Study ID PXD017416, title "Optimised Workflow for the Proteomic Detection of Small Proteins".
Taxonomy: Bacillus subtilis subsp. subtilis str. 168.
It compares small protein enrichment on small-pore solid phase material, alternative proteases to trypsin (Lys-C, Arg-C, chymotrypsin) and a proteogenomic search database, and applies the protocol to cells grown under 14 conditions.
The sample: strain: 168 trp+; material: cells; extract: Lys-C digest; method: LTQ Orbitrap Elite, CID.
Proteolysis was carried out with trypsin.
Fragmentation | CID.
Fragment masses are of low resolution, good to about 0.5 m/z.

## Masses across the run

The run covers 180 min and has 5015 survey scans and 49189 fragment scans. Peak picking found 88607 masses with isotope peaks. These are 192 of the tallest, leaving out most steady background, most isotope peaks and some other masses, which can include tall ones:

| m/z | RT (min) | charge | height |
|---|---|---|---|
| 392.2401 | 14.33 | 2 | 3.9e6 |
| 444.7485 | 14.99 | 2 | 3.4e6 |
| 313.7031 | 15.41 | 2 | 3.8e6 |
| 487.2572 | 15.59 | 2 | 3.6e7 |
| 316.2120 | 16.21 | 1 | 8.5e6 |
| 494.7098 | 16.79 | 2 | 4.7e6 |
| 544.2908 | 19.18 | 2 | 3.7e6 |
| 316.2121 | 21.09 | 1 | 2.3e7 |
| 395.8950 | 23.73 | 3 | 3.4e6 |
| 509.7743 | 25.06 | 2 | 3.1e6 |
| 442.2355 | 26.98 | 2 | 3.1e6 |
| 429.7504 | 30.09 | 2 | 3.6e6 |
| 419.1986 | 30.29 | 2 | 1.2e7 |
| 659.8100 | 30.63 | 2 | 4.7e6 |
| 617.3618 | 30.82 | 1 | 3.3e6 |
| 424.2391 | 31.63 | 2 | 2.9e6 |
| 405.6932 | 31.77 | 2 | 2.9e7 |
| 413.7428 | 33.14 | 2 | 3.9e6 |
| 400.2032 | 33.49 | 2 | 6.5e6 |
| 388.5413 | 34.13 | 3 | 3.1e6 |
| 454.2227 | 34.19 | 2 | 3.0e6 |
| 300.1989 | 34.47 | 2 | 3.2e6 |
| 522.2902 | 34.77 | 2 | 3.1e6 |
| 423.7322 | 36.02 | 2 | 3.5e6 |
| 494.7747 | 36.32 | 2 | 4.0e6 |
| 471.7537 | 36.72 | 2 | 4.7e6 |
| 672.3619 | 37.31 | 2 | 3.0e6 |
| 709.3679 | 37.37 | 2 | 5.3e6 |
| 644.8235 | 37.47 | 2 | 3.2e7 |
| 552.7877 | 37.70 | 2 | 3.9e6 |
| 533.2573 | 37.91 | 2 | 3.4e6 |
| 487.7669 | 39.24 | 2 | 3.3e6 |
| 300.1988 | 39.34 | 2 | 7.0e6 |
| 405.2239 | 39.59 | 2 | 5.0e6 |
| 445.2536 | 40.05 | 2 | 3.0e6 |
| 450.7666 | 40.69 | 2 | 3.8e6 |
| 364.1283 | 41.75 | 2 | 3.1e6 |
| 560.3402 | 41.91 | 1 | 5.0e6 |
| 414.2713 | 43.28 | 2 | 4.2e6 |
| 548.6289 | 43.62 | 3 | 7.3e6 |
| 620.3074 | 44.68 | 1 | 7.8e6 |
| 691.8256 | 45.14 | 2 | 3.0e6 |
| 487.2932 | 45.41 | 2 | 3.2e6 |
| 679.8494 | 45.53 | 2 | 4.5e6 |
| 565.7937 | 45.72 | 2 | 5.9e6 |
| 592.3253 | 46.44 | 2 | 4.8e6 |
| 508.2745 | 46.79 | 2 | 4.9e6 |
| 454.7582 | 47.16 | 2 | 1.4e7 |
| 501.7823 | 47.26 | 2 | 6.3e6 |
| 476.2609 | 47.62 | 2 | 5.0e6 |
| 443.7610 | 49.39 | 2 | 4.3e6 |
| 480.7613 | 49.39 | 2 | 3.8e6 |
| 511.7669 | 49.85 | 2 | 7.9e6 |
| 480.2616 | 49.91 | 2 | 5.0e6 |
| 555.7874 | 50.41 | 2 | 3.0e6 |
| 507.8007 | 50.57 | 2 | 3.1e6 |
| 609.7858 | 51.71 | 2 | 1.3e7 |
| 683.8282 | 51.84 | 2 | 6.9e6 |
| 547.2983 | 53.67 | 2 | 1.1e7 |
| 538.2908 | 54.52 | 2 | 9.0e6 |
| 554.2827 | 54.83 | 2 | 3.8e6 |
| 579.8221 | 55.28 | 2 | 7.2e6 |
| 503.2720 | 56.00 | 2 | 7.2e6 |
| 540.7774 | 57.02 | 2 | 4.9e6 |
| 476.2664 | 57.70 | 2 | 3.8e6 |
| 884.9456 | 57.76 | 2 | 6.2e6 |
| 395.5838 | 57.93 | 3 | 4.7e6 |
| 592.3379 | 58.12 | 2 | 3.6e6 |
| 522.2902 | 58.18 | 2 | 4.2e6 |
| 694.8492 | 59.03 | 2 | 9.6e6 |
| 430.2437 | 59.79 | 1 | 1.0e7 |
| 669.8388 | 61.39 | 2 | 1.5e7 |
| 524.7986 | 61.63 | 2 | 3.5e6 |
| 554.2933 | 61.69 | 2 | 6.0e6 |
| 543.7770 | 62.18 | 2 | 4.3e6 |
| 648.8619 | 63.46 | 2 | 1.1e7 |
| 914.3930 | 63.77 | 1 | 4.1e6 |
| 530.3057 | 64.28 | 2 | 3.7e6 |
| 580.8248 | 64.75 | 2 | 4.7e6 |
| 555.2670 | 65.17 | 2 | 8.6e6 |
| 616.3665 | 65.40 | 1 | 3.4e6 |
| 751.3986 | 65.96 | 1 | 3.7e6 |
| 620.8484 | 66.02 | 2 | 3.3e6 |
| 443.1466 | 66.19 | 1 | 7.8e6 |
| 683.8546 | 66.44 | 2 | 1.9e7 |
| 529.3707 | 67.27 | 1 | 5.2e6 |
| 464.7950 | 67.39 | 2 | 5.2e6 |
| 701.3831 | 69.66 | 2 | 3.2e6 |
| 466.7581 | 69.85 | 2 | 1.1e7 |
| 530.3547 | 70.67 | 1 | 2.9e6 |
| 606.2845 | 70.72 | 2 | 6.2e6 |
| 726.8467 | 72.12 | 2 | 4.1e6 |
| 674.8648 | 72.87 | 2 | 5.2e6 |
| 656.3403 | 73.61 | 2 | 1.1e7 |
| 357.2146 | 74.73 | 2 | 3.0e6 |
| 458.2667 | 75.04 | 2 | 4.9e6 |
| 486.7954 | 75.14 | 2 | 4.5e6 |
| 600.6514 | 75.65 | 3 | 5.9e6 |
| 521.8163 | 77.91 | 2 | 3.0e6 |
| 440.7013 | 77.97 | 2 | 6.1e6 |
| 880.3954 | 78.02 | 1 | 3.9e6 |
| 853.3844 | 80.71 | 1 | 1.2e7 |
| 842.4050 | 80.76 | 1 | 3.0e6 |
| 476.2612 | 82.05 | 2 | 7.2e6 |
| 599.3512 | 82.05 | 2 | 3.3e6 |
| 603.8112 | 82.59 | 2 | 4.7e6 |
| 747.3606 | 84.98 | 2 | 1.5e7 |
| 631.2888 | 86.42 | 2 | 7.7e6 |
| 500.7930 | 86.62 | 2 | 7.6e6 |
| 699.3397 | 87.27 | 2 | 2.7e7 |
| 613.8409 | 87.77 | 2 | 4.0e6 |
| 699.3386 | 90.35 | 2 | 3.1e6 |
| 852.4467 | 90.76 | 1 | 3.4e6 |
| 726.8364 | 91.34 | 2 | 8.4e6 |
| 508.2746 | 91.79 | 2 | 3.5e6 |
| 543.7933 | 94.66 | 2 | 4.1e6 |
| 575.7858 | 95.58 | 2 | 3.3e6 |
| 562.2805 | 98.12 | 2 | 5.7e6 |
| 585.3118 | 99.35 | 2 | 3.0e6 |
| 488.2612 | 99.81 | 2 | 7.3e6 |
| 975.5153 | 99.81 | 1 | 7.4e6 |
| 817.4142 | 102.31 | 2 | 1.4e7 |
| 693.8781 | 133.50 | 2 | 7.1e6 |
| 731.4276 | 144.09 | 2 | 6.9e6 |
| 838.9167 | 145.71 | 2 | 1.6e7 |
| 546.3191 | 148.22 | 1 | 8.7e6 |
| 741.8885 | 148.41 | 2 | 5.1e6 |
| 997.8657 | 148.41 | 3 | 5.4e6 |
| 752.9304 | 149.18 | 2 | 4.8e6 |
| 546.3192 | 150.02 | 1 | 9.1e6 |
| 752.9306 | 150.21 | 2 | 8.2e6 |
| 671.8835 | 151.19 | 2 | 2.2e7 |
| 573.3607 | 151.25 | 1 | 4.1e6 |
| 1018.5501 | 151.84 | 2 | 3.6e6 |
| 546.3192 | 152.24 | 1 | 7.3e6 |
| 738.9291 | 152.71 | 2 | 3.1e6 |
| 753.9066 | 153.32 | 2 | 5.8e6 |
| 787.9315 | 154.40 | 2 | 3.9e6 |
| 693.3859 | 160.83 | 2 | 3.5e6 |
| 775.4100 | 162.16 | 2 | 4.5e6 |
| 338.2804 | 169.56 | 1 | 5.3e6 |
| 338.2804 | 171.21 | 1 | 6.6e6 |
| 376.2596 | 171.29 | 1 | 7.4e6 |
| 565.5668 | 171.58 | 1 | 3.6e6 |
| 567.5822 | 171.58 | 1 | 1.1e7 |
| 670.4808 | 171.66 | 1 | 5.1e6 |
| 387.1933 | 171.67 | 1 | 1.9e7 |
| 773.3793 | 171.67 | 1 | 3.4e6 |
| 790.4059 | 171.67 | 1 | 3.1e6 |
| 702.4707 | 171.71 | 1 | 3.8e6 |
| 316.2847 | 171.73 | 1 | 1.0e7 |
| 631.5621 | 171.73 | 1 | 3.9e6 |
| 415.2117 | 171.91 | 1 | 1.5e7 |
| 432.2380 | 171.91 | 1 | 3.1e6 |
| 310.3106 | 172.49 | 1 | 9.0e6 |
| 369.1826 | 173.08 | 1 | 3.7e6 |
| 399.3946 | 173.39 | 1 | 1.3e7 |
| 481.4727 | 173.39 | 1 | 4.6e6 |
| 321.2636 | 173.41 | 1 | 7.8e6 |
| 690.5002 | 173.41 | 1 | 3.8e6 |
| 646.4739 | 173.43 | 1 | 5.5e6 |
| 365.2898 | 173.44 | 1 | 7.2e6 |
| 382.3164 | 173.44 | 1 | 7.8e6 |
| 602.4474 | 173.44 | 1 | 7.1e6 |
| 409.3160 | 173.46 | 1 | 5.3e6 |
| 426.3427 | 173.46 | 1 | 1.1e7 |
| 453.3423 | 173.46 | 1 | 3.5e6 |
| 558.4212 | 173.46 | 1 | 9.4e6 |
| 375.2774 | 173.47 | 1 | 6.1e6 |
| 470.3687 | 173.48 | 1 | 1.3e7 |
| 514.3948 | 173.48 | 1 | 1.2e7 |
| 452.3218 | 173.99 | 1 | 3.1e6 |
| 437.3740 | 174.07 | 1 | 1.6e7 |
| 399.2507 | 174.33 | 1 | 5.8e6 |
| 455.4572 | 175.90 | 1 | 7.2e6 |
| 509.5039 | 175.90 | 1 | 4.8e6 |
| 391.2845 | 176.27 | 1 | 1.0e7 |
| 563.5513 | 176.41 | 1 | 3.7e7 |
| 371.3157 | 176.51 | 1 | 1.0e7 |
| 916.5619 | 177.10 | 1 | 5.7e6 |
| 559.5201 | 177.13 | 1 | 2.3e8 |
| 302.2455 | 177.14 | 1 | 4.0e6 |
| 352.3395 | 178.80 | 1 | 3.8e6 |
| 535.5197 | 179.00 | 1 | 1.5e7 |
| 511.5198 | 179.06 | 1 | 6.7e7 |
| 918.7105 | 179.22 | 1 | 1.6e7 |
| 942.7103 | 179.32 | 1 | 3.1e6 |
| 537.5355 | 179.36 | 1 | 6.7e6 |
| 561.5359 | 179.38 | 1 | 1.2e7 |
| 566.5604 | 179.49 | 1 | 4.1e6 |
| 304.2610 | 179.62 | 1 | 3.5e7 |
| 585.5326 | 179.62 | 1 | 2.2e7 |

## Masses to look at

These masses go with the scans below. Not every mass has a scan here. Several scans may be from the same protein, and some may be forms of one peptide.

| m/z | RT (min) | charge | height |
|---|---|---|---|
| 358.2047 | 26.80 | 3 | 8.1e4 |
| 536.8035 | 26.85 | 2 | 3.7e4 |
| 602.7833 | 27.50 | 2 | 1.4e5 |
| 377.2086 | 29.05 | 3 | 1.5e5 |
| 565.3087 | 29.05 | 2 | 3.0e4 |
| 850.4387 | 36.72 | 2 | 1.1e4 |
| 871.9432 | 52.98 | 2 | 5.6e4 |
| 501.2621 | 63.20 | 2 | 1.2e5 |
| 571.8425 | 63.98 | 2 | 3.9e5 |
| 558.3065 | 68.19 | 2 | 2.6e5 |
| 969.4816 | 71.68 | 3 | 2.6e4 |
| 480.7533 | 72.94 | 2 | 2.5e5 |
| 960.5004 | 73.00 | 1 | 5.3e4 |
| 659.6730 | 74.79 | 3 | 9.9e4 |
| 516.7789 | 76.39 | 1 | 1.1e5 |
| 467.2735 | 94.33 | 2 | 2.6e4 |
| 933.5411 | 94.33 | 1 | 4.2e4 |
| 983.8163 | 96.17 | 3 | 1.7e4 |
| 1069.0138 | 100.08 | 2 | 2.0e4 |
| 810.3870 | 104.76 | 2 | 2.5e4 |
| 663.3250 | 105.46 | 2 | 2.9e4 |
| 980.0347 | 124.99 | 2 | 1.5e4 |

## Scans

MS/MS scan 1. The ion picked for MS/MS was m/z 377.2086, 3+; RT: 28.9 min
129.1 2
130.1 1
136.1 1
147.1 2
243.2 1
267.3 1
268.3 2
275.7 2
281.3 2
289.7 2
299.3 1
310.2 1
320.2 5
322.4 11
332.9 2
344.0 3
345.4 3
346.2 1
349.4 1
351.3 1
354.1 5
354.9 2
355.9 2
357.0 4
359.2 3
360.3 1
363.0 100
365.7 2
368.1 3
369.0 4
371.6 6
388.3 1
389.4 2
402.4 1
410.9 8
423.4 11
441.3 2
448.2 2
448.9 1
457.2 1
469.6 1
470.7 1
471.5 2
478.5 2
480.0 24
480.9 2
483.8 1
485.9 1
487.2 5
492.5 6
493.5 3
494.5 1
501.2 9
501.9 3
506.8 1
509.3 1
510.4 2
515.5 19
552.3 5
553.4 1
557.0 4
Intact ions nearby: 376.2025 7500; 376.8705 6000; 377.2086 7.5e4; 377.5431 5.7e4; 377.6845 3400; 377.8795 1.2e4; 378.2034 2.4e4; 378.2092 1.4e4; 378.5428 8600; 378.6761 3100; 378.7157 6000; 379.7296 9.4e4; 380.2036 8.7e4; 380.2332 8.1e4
Rank 1: [Carbamyl]-GAIRHEIYK [0.85]
Source protein: Uncharacterized protein YjcN (yjcN, O31636)
Annotation: 480.0 is y7++, 515.5 is y8++, 423.4 is y3 or y6++, 410.9 is b7++, 492.5 is b8++, 552.3 is y4, 129.1 is y1-H2O, 147.1 is y1, 441.3 is b4, 553.4 is y4 13C

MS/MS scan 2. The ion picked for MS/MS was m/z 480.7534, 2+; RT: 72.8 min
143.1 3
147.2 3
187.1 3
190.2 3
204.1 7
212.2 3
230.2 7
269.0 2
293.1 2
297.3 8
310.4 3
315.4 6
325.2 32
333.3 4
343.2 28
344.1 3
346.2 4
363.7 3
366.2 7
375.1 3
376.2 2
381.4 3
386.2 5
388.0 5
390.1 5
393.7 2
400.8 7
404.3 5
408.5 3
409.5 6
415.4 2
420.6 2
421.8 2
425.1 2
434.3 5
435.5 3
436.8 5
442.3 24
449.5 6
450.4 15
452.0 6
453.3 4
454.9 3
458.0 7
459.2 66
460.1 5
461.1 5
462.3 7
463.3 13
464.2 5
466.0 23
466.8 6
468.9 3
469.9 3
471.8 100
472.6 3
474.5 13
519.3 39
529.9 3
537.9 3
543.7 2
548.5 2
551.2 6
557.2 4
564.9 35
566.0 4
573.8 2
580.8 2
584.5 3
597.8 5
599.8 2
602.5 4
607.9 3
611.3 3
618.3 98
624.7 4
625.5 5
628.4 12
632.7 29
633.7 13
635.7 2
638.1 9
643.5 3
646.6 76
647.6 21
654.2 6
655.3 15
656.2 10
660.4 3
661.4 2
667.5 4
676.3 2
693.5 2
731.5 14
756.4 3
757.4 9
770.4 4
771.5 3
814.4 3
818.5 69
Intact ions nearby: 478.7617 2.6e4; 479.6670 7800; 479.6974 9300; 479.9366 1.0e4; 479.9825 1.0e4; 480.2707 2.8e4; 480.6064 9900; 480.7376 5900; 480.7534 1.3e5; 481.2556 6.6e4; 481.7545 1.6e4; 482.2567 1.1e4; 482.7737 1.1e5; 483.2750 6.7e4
Rank 1: [Carbamyl]-VSIVDAEGK [0.85]
Source protein: Flagellar basal-body rod protein FlgG (flgG, P23446)
Annotation: 471.8 is precursor-H2O++, 618.3 is y6, 818.5 is y8, 519.3 is y5, 325.2 is b3-H2O, 343.2 is b3, 442.3 is b4, 731.5 is y7, 628.4 is b6, 757.4 is b7, 204.1 is y2, 230.2 is b2, 404.3 is y4, 333.3 is y3, 147.2 is y1, 814.4 is b8, 212.2 is b2-H2O, 143.1 is b1, 187.1 is y2-NH3

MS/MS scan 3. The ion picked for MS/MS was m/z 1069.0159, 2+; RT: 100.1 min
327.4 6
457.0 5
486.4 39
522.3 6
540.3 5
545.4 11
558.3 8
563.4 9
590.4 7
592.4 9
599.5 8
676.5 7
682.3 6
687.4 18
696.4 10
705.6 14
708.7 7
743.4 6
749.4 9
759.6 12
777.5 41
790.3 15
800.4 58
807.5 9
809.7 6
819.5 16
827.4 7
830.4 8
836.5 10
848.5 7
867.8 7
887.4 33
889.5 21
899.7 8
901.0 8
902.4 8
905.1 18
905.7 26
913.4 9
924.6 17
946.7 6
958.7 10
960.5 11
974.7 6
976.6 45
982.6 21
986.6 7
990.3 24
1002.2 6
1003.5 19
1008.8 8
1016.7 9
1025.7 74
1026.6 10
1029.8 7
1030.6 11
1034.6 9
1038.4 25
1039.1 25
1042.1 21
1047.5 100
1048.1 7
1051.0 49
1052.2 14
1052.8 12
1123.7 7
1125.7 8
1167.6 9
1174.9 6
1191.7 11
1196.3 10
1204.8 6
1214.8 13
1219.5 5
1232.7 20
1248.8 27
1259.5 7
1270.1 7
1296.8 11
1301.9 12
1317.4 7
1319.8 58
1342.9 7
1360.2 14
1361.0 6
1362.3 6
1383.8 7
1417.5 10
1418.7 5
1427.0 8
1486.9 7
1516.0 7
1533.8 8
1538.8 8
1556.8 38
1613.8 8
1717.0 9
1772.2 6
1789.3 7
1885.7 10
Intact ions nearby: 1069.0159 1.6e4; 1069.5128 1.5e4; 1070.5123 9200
Rank 1: [Carbamyl]-DMVSQTIAGGSAAGATIGGTNSK [0.90]
Source protein: Flagellar basal-body rod protein FlgG (flgG, P23446)
Annotation: 1047.5 is y12, 800.4 is b7-H2O, 1319.8 is y16, 976.6 is y11, 777.5 is y8, 1556.8 is b17-H2O, 887.4 is y10-H2O, 1248.8 is y15, 905.7 is y10, 990.3 is y22++, 889.5 is b8, 1232.7 is b13, 1003.5 is b10, 687.4 is b6-H2O, 924.6 is y21++, 790.3 is a7, 759.6 is y8-H2O, 1030.6 is y12-NH3, 1191.7 is y14, 545.4 is y6-H2O, 563.4 is y6, 1613.8 is b18-H2O, 830.4 is y9-H2O, 1533.8 is y18, 1029.8 is y12-H2O, 1516.0 is y18-H2O, 676.5 is y7, 986.6 is b10-NH3, 848.5 is y9, 946.7 is b9

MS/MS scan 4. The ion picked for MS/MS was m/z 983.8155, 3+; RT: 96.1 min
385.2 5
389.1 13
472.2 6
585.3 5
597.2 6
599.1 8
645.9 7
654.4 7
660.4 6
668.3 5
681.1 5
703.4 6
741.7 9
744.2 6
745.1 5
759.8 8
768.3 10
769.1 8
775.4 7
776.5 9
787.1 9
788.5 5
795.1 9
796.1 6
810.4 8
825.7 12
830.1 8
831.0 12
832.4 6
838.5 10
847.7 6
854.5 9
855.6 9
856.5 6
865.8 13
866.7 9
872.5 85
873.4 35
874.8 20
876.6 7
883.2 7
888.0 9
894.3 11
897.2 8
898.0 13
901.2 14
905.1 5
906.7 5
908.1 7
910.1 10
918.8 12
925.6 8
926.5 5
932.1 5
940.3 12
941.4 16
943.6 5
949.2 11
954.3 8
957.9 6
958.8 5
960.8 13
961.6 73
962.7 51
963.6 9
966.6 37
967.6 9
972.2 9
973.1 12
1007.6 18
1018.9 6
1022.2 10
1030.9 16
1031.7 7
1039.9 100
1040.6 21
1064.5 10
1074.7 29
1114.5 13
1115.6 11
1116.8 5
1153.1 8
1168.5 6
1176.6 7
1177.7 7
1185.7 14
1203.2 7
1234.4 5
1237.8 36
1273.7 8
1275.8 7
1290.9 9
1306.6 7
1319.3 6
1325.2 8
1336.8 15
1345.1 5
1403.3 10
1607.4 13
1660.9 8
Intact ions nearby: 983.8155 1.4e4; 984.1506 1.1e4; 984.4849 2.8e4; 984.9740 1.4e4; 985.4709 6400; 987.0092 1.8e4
Rank 1: [Carbamyl]-IGSNLYRESLNSGTASAANQPGDGGTGALK [0.25]
Source protein: Flagellar basal-body rod protein FlgG (flgG, P23446), if the peptide is right
Annotation: 1039.9 is b20++, 872.5 is y10, 966.6 is b19-H2O++, 873.4 is y10 13C, 1336.8 is b28-H2O++, 1185.7 is y13, 1114.5 is y12, 918.8 is b18++, 1115.6 is y12 13C, 838.5 is b16-H2O++, 768.3 is b14++, 795.1 is b15-H2O++, 854.5 is y10-H2O, 787.1 is y18++, 1325.2 is y27++, 645.9 is b11++, 883.2 is b17++, 1176.6 is b10, 775.4 is y9, 472.2 is y5-NH3, 585.3 is y7-H2O

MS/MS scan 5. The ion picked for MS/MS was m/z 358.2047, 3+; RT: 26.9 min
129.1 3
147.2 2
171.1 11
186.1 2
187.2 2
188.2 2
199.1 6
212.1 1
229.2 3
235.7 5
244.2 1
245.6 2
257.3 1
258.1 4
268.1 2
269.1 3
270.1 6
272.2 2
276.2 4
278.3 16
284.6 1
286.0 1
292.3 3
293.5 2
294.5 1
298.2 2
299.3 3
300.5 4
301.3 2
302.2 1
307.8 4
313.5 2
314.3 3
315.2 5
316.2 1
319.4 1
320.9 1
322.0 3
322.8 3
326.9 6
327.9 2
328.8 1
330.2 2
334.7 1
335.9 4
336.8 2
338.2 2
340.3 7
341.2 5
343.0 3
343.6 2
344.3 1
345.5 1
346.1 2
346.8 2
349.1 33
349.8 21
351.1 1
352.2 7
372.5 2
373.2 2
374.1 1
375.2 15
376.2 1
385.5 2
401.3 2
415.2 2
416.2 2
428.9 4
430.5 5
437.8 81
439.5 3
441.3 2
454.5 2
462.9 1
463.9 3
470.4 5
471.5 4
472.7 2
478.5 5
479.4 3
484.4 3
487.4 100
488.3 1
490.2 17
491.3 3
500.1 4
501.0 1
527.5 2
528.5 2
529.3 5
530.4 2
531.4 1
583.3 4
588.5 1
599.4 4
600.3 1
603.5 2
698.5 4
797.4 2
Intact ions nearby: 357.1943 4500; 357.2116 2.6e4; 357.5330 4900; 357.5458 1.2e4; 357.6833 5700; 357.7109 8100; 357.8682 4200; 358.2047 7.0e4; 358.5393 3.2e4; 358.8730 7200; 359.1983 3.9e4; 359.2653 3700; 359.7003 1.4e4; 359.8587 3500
Rank 1: VVRDLDVEK [0.99]
Source protein: NADH dehydrogenase-like protein YutJ (yutJ, O32117)
Annotation: 487.4 is y8++, 437.8 is y7++, 349.8 is b6++, 490.2 is y4, 375.2 is y3, 171.1 is a2, 199.1 is b2, 470.4 is b4, 698.5 is b6, 276.2 is y2, 583.3 is b5, 491.3 is y4 13C, 147.2 is y1, 376.2 is y3 13C

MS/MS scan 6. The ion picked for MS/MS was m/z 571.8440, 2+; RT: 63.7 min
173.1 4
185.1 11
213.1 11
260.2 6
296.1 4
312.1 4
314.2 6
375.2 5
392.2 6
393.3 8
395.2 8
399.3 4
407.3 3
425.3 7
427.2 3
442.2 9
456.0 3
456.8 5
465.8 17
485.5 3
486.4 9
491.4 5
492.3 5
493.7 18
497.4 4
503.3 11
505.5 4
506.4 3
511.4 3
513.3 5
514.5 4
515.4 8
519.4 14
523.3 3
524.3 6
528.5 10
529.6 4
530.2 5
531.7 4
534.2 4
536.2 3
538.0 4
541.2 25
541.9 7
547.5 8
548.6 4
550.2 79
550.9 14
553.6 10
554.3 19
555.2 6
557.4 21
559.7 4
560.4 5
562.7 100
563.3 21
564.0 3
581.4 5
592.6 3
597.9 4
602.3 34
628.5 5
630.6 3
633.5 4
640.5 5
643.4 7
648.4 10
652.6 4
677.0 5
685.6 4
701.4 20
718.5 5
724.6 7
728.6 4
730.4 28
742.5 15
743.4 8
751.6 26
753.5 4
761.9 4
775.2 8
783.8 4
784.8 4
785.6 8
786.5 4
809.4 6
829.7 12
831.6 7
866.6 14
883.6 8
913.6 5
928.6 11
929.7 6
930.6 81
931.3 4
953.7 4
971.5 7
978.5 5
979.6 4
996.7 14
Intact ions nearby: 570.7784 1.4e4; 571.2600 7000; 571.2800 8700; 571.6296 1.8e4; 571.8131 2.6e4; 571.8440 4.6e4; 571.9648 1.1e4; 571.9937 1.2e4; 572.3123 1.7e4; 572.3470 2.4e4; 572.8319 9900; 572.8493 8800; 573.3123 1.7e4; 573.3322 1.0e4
Rank 1: LVTVQVNELK [0.99]
Source protein: RQC P-site tRNA stabilizing factor (rqcP, P37557)
Annotation: 562.7 is precursor-H2O++, 930.6 is y8, 602.3 is y5, 730.4 is y6, 541.2 is b5, 465.8 is y8++, 866.6 is b8-NH3, 996.7 is b9, 829.7 is y7, 213.1 is b2, 503.3 is y4, 185.1 is a2, 883.6 is b8, 395.2 is b4-H2O, 314.2 is b3, 260.2 is y2, 524.3 is b5-NH3, 640.5 is b6, 978.5 is b9-H2O, 296.1 is b3-H2O, 523.3 is b5-H2O

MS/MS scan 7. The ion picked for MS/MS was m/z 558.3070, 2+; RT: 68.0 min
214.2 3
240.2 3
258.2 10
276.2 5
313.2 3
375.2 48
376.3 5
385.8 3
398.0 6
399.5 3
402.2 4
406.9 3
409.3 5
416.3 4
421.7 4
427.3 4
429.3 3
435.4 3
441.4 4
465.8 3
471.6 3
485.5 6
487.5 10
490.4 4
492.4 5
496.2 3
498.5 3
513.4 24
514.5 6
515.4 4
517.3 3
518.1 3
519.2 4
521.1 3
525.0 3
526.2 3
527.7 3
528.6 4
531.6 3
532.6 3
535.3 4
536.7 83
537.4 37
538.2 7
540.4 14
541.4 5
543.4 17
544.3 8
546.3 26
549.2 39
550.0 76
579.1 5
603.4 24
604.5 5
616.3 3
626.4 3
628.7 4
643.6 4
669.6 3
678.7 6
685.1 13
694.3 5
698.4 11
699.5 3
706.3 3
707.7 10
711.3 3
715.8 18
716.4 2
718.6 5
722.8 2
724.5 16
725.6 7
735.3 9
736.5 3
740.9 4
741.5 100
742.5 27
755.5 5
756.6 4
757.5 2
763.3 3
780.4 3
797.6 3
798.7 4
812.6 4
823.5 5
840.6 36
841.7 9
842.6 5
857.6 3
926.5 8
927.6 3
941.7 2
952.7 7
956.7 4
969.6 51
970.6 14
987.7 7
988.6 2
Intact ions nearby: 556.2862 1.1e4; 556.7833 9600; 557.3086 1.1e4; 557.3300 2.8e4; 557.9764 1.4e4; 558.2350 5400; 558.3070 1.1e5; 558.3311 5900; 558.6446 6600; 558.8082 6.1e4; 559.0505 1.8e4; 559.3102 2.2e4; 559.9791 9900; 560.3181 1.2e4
Against scan 5, the neutral mass is about 43.01 Da heavier. The peaks in common include scan 5's y2, y3, y4 and y8++. Moved by the same mass: scan 5's b4 to 513.4, b5 to 626.4, b6 to 741.5.
Rank 1: [Carbamyl]-VVRDLDVEK [0.85]
Source protein: NADH dehydrogenase-like protein YutJ (yutJ, O32117)
Annotation: 741.5 is b6, 969.6 is b8, 375.2 is y3, 549.2 is precursor-H2O++, 840.6 is b7, 742.5 is b6 13C, 513.4 is b4, 603.4 is y5, 724.5 is b6-NH3, 970.6 is b8 13C, 487.5 is y8++, 258.2 is y2-H2O, 841.7 is b7 13C, 725.6 is b6-NH3 13C, 514.5 is b4 13C, 276.2 is y2, 376.3 is y3 13C, 604.5 is y5 13C, 823.5 is b7-NH3, 490.4 is y4, 626.4 is b5

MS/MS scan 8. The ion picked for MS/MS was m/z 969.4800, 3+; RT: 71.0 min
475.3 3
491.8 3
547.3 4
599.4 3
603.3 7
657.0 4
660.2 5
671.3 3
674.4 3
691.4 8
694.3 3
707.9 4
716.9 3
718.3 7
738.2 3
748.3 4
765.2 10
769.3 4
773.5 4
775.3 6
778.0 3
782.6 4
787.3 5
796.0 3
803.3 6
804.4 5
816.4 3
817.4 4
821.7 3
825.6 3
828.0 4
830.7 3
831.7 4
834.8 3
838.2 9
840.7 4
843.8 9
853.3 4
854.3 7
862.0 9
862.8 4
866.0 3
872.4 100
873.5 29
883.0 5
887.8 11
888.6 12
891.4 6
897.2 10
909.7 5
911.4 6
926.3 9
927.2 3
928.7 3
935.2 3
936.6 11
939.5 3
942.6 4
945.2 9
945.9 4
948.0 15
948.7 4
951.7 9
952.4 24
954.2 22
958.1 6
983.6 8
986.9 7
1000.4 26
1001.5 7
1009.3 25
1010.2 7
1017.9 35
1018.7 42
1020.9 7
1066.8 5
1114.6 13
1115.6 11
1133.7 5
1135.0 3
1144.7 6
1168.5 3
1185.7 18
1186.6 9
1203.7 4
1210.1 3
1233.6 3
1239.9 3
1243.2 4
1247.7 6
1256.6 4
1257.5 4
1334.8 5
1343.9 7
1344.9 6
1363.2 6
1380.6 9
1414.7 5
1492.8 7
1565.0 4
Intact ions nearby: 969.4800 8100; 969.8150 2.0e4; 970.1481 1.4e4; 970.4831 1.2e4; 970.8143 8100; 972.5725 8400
Rank 1: IGSNLYRESLNSGTASAANQPGDGGTGALK [0.99]
Source protein: Flagellar basal-body rod protein FlgG (flgG, P23446)
Annotation: 872.4 is y10, 1017.9 is b20++, 873.5 is y10 13C, 1000.4 is y11, 1009.3 is b20-H2O++, 954.2 is b19++, 1185.7 is y13, 1114.6 is y12, 887.8 is y20++ or b18-H2O++, 897.2 is b18++, 945.2 is b19-H2O++, 1380.6 is b29++, 1186.6 is y13 13C, 983.6 is y11-NH3, 1492.8 is b14, 1001.5 is y11 13C, 718.3 is y8, 603.3 is y7, 775.3 is y9, 1247.7 is b11, 1133.7 is b10, 1414.7 is y16, 707.9 is y16++, 1256.6 is y14

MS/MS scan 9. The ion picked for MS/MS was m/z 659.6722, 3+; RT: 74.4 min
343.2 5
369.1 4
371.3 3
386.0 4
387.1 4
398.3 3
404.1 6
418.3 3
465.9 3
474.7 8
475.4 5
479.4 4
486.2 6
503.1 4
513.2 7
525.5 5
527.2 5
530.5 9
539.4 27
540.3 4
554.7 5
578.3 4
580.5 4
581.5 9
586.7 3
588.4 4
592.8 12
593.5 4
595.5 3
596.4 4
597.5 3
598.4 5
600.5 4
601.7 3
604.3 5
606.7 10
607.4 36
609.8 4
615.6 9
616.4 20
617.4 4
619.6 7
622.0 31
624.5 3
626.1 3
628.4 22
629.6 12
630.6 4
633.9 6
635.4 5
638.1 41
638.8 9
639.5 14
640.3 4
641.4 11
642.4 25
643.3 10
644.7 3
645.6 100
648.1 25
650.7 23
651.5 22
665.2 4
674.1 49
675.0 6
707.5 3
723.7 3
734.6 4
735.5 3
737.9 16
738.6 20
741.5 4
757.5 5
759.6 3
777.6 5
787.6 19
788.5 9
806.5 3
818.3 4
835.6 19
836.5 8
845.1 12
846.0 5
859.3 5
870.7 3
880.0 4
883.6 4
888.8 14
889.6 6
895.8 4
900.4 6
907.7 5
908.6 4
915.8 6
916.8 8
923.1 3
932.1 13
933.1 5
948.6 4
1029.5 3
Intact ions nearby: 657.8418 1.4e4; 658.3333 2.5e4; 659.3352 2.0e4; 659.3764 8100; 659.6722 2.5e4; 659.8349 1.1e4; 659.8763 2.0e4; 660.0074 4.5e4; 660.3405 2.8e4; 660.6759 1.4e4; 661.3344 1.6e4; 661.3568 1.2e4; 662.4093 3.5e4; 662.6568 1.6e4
Rank 1: [Carbamyl]-ASSDVKPGDELTVRFGQK [0.85]
Source protein: RQC P-site tRNA stabilizing factor (rqcP, P37557)
Annotation: 674.1 is y12++, 622.0 is y17+++ or b12++, 539.4 is y9++, 835.6 is y7, 787.6 is y14++, 737.9 is y13++, 888.8 is y16++, 932.1 is y17++, 845.1 is y15++, 592.8 is y16+++, 530.5 is y9-H2O++, 836.5 is y7 13C, 900.4 is b9, 404.1 is b4, 635.4 is y5, 734.6 is y6, 948.6 is y8, 479.4 is y4, 1029.5 is b10

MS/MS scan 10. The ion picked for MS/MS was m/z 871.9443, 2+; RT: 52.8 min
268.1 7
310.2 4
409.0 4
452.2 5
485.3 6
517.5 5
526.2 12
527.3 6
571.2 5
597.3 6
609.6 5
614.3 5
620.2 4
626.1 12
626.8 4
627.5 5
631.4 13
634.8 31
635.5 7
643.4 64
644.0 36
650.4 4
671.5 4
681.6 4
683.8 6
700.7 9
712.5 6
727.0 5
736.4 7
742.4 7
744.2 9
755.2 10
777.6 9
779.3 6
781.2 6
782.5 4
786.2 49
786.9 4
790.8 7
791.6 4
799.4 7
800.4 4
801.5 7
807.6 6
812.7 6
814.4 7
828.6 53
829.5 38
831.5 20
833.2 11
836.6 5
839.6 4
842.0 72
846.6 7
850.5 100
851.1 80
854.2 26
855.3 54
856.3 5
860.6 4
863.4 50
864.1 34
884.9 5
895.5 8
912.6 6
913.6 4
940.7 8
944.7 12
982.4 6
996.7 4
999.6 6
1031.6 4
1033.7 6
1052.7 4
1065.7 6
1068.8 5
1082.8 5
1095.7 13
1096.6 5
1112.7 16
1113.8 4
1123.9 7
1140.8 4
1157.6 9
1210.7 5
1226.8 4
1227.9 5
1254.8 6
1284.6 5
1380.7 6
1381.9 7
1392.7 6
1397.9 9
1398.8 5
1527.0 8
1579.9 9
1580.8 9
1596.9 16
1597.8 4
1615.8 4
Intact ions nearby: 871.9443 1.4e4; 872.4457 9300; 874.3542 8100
Rank 1: [Carbamyl]-EVADQGRISINGNQAK [0.80]
Source protein: RQC P-site tRNA stabilizing factor (rqcP, P37557), if the peptide is right
Annotation: 643.4 is b6, 863.4 is precursor-H2O++, 786.2 is y15++, 831.5 is y8, 1112.7 is b10, 1596.9 is b15, 1095.7 is b10-NH3, 631.4 is y6, 944.7 is y9, 1579.9 is b15-NH3, 1397.9 is b13, 1580.8 is b15-NH3 13C, 1157.6 is y11, 895.5 is b8-NH3, 799.4 is b7, 814.4 is y8-NH3, 1380.7 is b13-NH3, 999.6 is b9, 912.6 is b8, 1398.8 is b13 13C, 1096.6 is b10-NH3 13C, 517.5 is y5, 1113.8 is b10 13C, 782.5 is b7-NH3, 1597.8 is b15 13C, 800.4 is b7 13C, 1226.8 is b11, 913.6 is b8 13C

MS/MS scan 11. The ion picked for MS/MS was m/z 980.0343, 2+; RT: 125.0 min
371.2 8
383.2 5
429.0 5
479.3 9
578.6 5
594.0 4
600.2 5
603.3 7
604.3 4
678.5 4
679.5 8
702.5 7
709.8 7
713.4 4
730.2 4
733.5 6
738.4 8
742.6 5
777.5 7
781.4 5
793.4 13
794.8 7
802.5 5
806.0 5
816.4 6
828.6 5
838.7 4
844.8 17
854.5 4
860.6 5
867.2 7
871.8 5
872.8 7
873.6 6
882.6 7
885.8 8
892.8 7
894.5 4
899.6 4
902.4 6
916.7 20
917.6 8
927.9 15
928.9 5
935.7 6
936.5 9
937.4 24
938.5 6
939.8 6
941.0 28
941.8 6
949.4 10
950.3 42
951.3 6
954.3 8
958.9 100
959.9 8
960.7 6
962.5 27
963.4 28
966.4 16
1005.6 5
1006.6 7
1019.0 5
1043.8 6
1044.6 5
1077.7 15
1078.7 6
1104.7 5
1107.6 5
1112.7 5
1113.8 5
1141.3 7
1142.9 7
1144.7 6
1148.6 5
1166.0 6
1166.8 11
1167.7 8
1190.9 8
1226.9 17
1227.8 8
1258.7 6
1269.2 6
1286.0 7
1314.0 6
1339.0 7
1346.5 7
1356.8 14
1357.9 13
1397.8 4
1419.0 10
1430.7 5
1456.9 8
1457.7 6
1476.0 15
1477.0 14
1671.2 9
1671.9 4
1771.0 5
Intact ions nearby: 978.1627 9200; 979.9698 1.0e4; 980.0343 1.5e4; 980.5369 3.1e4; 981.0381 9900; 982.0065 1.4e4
Rank 1: [Carbamyl]-LDVIGNNIANVNTVGFKK [0.85]
Source protein: Flagellar basal-body rod protein FlgG (flgG, P23446)
Annotation: 844.8 is y16++, 1476.0 is y14, 1077.7 is y10, 1477.0 is y14 13C, 793.4 is y7, 1166.8 is b11, 1419.0 is y13, 1671.2 is y16-NH3, 479.3 is y4, 936.5 is b9-NH3, 1190.9 is y11, 679.5 is y6, 1167.7 is b11 13C, 371.2 is b3, 882.6 is b8, 1006.6 is y9, 892.8 is y8, 1078.7 is y10 13C, 935.7 is b9-H2O, 578.6 is y5

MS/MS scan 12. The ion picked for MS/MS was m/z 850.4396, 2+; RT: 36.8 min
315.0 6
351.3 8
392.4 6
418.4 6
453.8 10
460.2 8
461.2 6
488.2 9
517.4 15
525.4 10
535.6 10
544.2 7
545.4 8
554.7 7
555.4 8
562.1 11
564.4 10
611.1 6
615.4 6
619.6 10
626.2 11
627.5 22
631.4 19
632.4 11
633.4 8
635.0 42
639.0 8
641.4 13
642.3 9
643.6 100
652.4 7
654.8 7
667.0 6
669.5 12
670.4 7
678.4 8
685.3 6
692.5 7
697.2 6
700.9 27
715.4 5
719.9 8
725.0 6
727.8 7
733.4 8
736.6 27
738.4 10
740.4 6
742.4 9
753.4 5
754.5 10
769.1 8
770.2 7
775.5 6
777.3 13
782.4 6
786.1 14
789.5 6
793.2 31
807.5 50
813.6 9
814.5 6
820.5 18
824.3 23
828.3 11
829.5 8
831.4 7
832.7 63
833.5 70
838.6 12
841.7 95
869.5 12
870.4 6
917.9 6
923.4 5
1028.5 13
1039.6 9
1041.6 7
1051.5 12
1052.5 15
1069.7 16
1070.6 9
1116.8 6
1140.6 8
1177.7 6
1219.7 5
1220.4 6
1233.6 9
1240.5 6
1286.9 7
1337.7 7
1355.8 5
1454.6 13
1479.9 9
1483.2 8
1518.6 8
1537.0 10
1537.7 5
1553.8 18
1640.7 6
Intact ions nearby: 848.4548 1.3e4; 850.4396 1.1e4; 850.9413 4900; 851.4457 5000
Rank 1: EVADQGRISINGNQAK [0.98]
Source protein: RQC P-site tRNA stabilizing factor (rqcP, P37557)
Annotation: 643.6 is y12++, 841.7 is precursor-H2O++, 700.9 is y13++, 736.6 is y14++, 631.4 is y6, 1553.8 is b15, 1069.7 is b10, 517.4 is y5, 786.1 is y15++, 869.5 is b8, 738.4 is b7-H2O, 535.6 is b10++, 525.4 is b5-H2O, 813.6 is y8-H2O, 1070.6 is b10 13C, 1140.6 is y11-NH3, 460.2 is y4, 1337.7 is b13-NH3, 1041.6 is a10, 870.4 is b8 13C

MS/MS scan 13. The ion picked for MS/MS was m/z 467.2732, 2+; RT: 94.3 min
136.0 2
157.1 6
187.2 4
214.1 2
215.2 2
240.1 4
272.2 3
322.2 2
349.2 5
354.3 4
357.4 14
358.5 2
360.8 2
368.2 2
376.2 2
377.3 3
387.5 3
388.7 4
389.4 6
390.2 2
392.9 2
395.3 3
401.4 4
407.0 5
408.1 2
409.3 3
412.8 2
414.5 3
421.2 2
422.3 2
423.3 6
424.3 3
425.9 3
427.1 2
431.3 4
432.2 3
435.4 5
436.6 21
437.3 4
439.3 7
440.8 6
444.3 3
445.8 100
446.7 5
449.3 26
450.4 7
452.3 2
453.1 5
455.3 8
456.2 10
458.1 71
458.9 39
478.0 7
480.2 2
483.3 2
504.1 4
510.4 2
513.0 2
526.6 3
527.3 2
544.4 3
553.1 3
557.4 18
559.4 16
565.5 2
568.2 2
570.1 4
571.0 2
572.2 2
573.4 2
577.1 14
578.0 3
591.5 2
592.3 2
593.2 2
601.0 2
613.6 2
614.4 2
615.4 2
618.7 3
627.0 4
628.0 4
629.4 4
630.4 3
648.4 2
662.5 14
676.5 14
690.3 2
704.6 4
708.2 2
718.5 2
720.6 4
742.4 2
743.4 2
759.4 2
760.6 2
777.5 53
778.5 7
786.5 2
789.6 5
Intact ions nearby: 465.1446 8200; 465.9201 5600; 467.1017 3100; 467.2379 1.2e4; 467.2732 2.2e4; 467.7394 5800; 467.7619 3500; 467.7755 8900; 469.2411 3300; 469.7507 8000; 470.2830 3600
Rank 1: [Carbamyl]-LGYTVPIK [0.85]
Source protein: Carboxylesterase (est, O32232)
Annotation: 458.1 is precursor-H2O++, 777.5 is y7, 557.4 is y5, 559.4 is b5-H2O, 357.4 is y3, 577.1 is b5, 456.2 is y4, 778.5 is y7 13C, 157.1 is b1, 349.2 is a3, 377.3 is b3, 578.0 is b5 13C, 358.5 is y3 13C

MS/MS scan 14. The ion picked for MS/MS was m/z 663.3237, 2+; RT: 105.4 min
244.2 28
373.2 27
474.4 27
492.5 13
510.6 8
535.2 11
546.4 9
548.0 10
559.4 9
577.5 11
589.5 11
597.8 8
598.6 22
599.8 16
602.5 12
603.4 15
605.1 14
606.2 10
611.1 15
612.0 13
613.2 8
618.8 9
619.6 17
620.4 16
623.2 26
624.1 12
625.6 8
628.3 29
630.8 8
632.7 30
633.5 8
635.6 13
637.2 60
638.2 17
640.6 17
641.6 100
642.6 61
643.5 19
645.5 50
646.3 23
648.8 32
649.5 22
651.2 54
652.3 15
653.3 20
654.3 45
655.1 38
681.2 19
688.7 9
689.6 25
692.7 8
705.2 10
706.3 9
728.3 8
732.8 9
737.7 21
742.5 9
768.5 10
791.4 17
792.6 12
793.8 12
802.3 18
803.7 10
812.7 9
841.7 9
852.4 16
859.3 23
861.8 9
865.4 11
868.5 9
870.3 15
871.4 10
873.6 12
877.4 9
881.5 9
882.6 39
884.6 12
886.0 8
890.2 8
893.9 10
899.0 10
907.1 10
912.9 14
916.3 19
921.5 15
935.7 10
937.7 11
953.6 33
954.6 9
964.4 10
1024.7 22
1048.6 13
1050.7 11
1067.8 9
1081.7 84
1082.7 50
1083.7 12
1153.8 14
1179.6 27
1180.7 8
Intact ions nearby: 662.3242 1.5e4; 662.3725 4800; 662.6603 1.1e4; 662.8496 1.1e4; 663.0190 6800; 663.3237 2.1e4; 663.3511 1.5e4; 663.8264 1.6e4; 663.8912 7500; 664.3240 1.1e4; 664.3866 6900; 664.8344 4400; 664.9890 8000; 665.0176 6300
Rank 1: [Carbamyl]-EEAANMYTILK [0.85]
Source protein: RQC P-site tRNA stabilizing factor (rqcP, P37557)
Annotation: 637.2 is y5, 654.3 is precursor-H2O++, 882.6 is y7, 953.6 is y8, 1179.6 is b10, 373.2 is b3, 474.4 is y4, 1024.7 is y9, 638.2 is y5 13C, 852.4 is b7, 1153.8 is y10, 1048.6 is b9-H2O, 577.5 is y10++, 768.5 is y6, 954.6 is y8 13C, 1180.7 is b10 13C

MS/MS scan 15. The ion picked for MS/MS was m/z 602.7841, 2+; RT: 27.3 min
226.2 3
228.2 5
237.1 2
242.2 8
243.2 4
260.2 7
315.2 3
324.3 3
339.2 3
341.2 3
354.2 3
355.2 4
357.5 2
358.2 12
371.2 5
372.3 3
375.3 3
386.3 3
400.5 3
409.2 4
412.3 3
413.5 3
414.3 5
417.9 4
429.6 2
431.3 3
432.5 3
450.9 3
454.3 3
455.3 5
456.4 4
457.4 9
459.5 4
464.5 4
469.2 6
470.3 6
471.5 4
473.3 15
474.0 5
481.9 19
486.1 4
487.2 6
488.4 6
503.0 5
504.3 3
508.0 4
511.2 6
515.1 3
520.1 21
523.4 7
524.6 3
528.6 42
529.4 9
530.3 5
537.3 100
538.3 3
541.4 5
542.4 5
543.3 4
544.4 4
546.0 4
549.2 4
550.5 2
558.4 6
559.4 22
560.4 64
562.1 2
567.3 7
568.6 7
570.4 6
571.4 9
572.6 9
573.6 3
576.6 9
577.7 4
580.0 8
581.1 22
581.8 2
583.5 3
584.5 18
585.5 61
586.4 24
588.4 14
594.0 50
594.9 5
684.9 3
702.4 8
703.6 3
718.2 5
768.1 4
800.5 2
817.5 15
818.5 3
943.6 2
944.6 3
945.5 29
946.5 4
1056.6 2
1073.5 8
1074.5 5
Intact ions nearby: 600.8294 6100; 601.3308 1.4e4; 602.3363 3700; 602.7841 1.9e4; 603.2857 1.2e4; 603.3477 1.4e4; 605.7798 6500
Rank 1: not identified

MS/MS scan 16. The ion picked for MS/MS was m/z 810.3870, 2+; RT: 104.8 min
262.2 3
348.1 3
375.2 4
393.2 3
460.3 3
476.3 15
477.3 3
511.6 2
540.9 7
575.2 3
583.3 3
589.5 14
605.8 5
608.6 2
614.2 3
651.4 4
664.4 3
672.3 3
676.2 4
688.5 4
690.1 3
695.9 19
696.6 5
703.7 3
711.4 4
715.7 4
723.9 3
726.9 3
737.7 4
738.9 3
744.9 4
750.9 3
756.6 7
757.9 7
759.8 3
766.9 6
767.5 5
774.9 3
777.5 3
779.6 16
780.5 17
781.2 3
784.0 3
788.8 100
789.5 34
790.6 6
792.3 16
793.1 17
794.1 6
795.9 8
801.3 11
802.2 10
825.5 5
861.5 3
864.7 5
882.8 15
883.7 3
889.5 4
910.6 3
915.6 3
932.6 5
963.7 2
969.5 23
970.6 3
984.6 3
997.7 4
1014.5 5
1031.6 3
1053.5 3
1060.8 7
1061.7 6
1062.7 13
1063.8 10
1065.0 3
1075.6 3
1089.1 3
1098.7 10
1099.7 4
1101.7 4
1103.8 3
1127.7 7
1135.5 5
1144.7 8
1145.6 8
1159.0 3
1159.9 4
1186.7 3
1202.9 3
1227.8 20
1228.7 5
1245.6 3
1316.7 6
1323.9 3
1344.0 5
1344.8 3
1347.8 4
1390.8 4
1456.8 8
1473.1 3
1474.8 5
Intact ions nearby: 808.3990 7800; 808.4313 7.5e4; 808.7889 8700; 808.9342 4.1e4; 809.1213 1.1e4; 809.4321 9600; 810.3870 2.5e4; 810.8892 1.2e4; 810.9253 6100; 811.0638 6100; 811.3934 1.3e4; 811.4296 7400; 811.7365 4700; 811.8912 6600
Rank 1: [Carbamyl]-WYEESGHVITLDK [0.85]
Source protein: Carboxylesterase (est, O32232)
Annotation: 969.5 is y9, 1227.8 is y11, 695.9 is y12++, 882.8 is y8, 476.3 is y4, 589.5 is y5, 801.3 is precursor-H2O++, 1098.7 is y10, 1144.7 is b9, 1228.7 is y11 13C, 825.5 is y7, 932.6 is b7, 864.7 is y8-H2O, 1390.8 is y12, 1099.7 is y10 13C, 651.4 is b4, 688.5 is y6, 477.3 is y4 13C, 1031.6 is b8, 777.5 is b6-H2O, 262.2 is y2, 970.6 is y9 13C, 1245.6 is b10, 393.2 is b2, 883.7 is y8 13C

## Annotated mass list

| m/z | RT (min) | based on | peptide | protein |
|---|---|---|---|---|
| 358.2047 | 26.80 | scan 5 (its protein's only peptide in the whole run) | VVRDLDVEK | yutJ (rests on one peptide) |
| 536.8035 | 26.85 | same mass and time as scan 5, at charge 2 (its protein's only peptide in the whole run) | VVRDLDVEK | yutJ (rests on one peptide) |
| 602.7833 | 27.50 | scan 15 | unknown | - |
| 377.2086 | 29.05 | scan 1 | [Carbamyl]-GAIRHEIYK | yjcN |
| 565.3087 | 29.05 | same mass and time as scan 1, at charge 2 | [Carbamyl]-GAIRHEIYK | yjcN |
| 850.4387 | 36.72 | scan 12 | EVADQGRISINGNQAK | rqcP |
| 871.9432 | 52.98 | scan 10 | [Carbamyl]-EVADQGRISINGNQAK (uncertain) | rqcP, if the peptide is right |
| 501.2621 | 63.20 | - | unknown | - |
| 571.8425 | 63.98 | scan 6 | LVTVQVNELK | rqcP |
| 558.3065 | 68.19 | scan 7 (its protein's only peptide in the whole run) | [Carbamyl]-VVRDLDVEK | yutJ (rests on one peptide) |
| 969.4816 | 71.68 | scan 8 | IGSNLYRESLNSGTASAANQPGDGGTGALK | flgG |
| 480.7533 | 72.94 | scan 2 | [Carbamyl]-VSIVDAEGK | flgG |
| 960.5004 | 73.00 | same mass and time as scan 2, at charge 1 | [Carbamyl]-VSIVDAEGK | flgG |
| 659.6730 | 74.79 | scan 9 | [Carbamyl]-ASSDVKPGDELTVRFGQK | rqcP |
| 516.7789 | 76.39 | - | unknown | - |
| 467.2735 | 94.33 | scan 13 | [Carbamyl]-LGYTVPIK | est |
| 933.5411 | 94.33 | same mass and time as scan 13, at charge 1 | [Carbamyl]-LGYTVPIK | est |
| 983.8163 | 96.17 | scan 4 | [Carbamyl]-IGSNLYRESLNSGTASAANQPGDGGTGALK (only a guess) | flgG, if the peptide is right |
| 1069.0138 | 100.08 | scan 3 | [Carbamyl]-DMVSQTIAGGSAAGATIGGTNSK | flgG |
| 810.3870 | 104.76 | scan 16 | [Carbamyl]-WYEESGHVITLDK | est |
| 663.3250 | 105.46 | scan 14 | [Carbamyl]-EEAANMYTILK | rqcP |
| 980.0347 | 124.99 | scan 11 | [Carbamyl]-LDVIGNNIANVNTVGFKK | flgG |

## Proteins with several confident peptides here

- Scans 2, 3, 8 and 11: 4 peptides of Flagellar basal-body rod protein FlgG (flgG, P23446). These scans cover residues 19-36, 43-65, 159-167 and 188-217 of its 264 residues. Scan 4 may belong here too.
- Scans 6, 9, 12 and 14: 4 peptides of RQC P-site tRNA stabilizing factor (rqcP, P37557). These scans cover residues 21-64 and 70-80 of its 86 residues. Scan 10 may belong here too.
- Scans 13 and 16: 2 peptides of Carboxylesterase (est, O32232). These scans cover residues 102-109 and 216-228 of its 246 residues.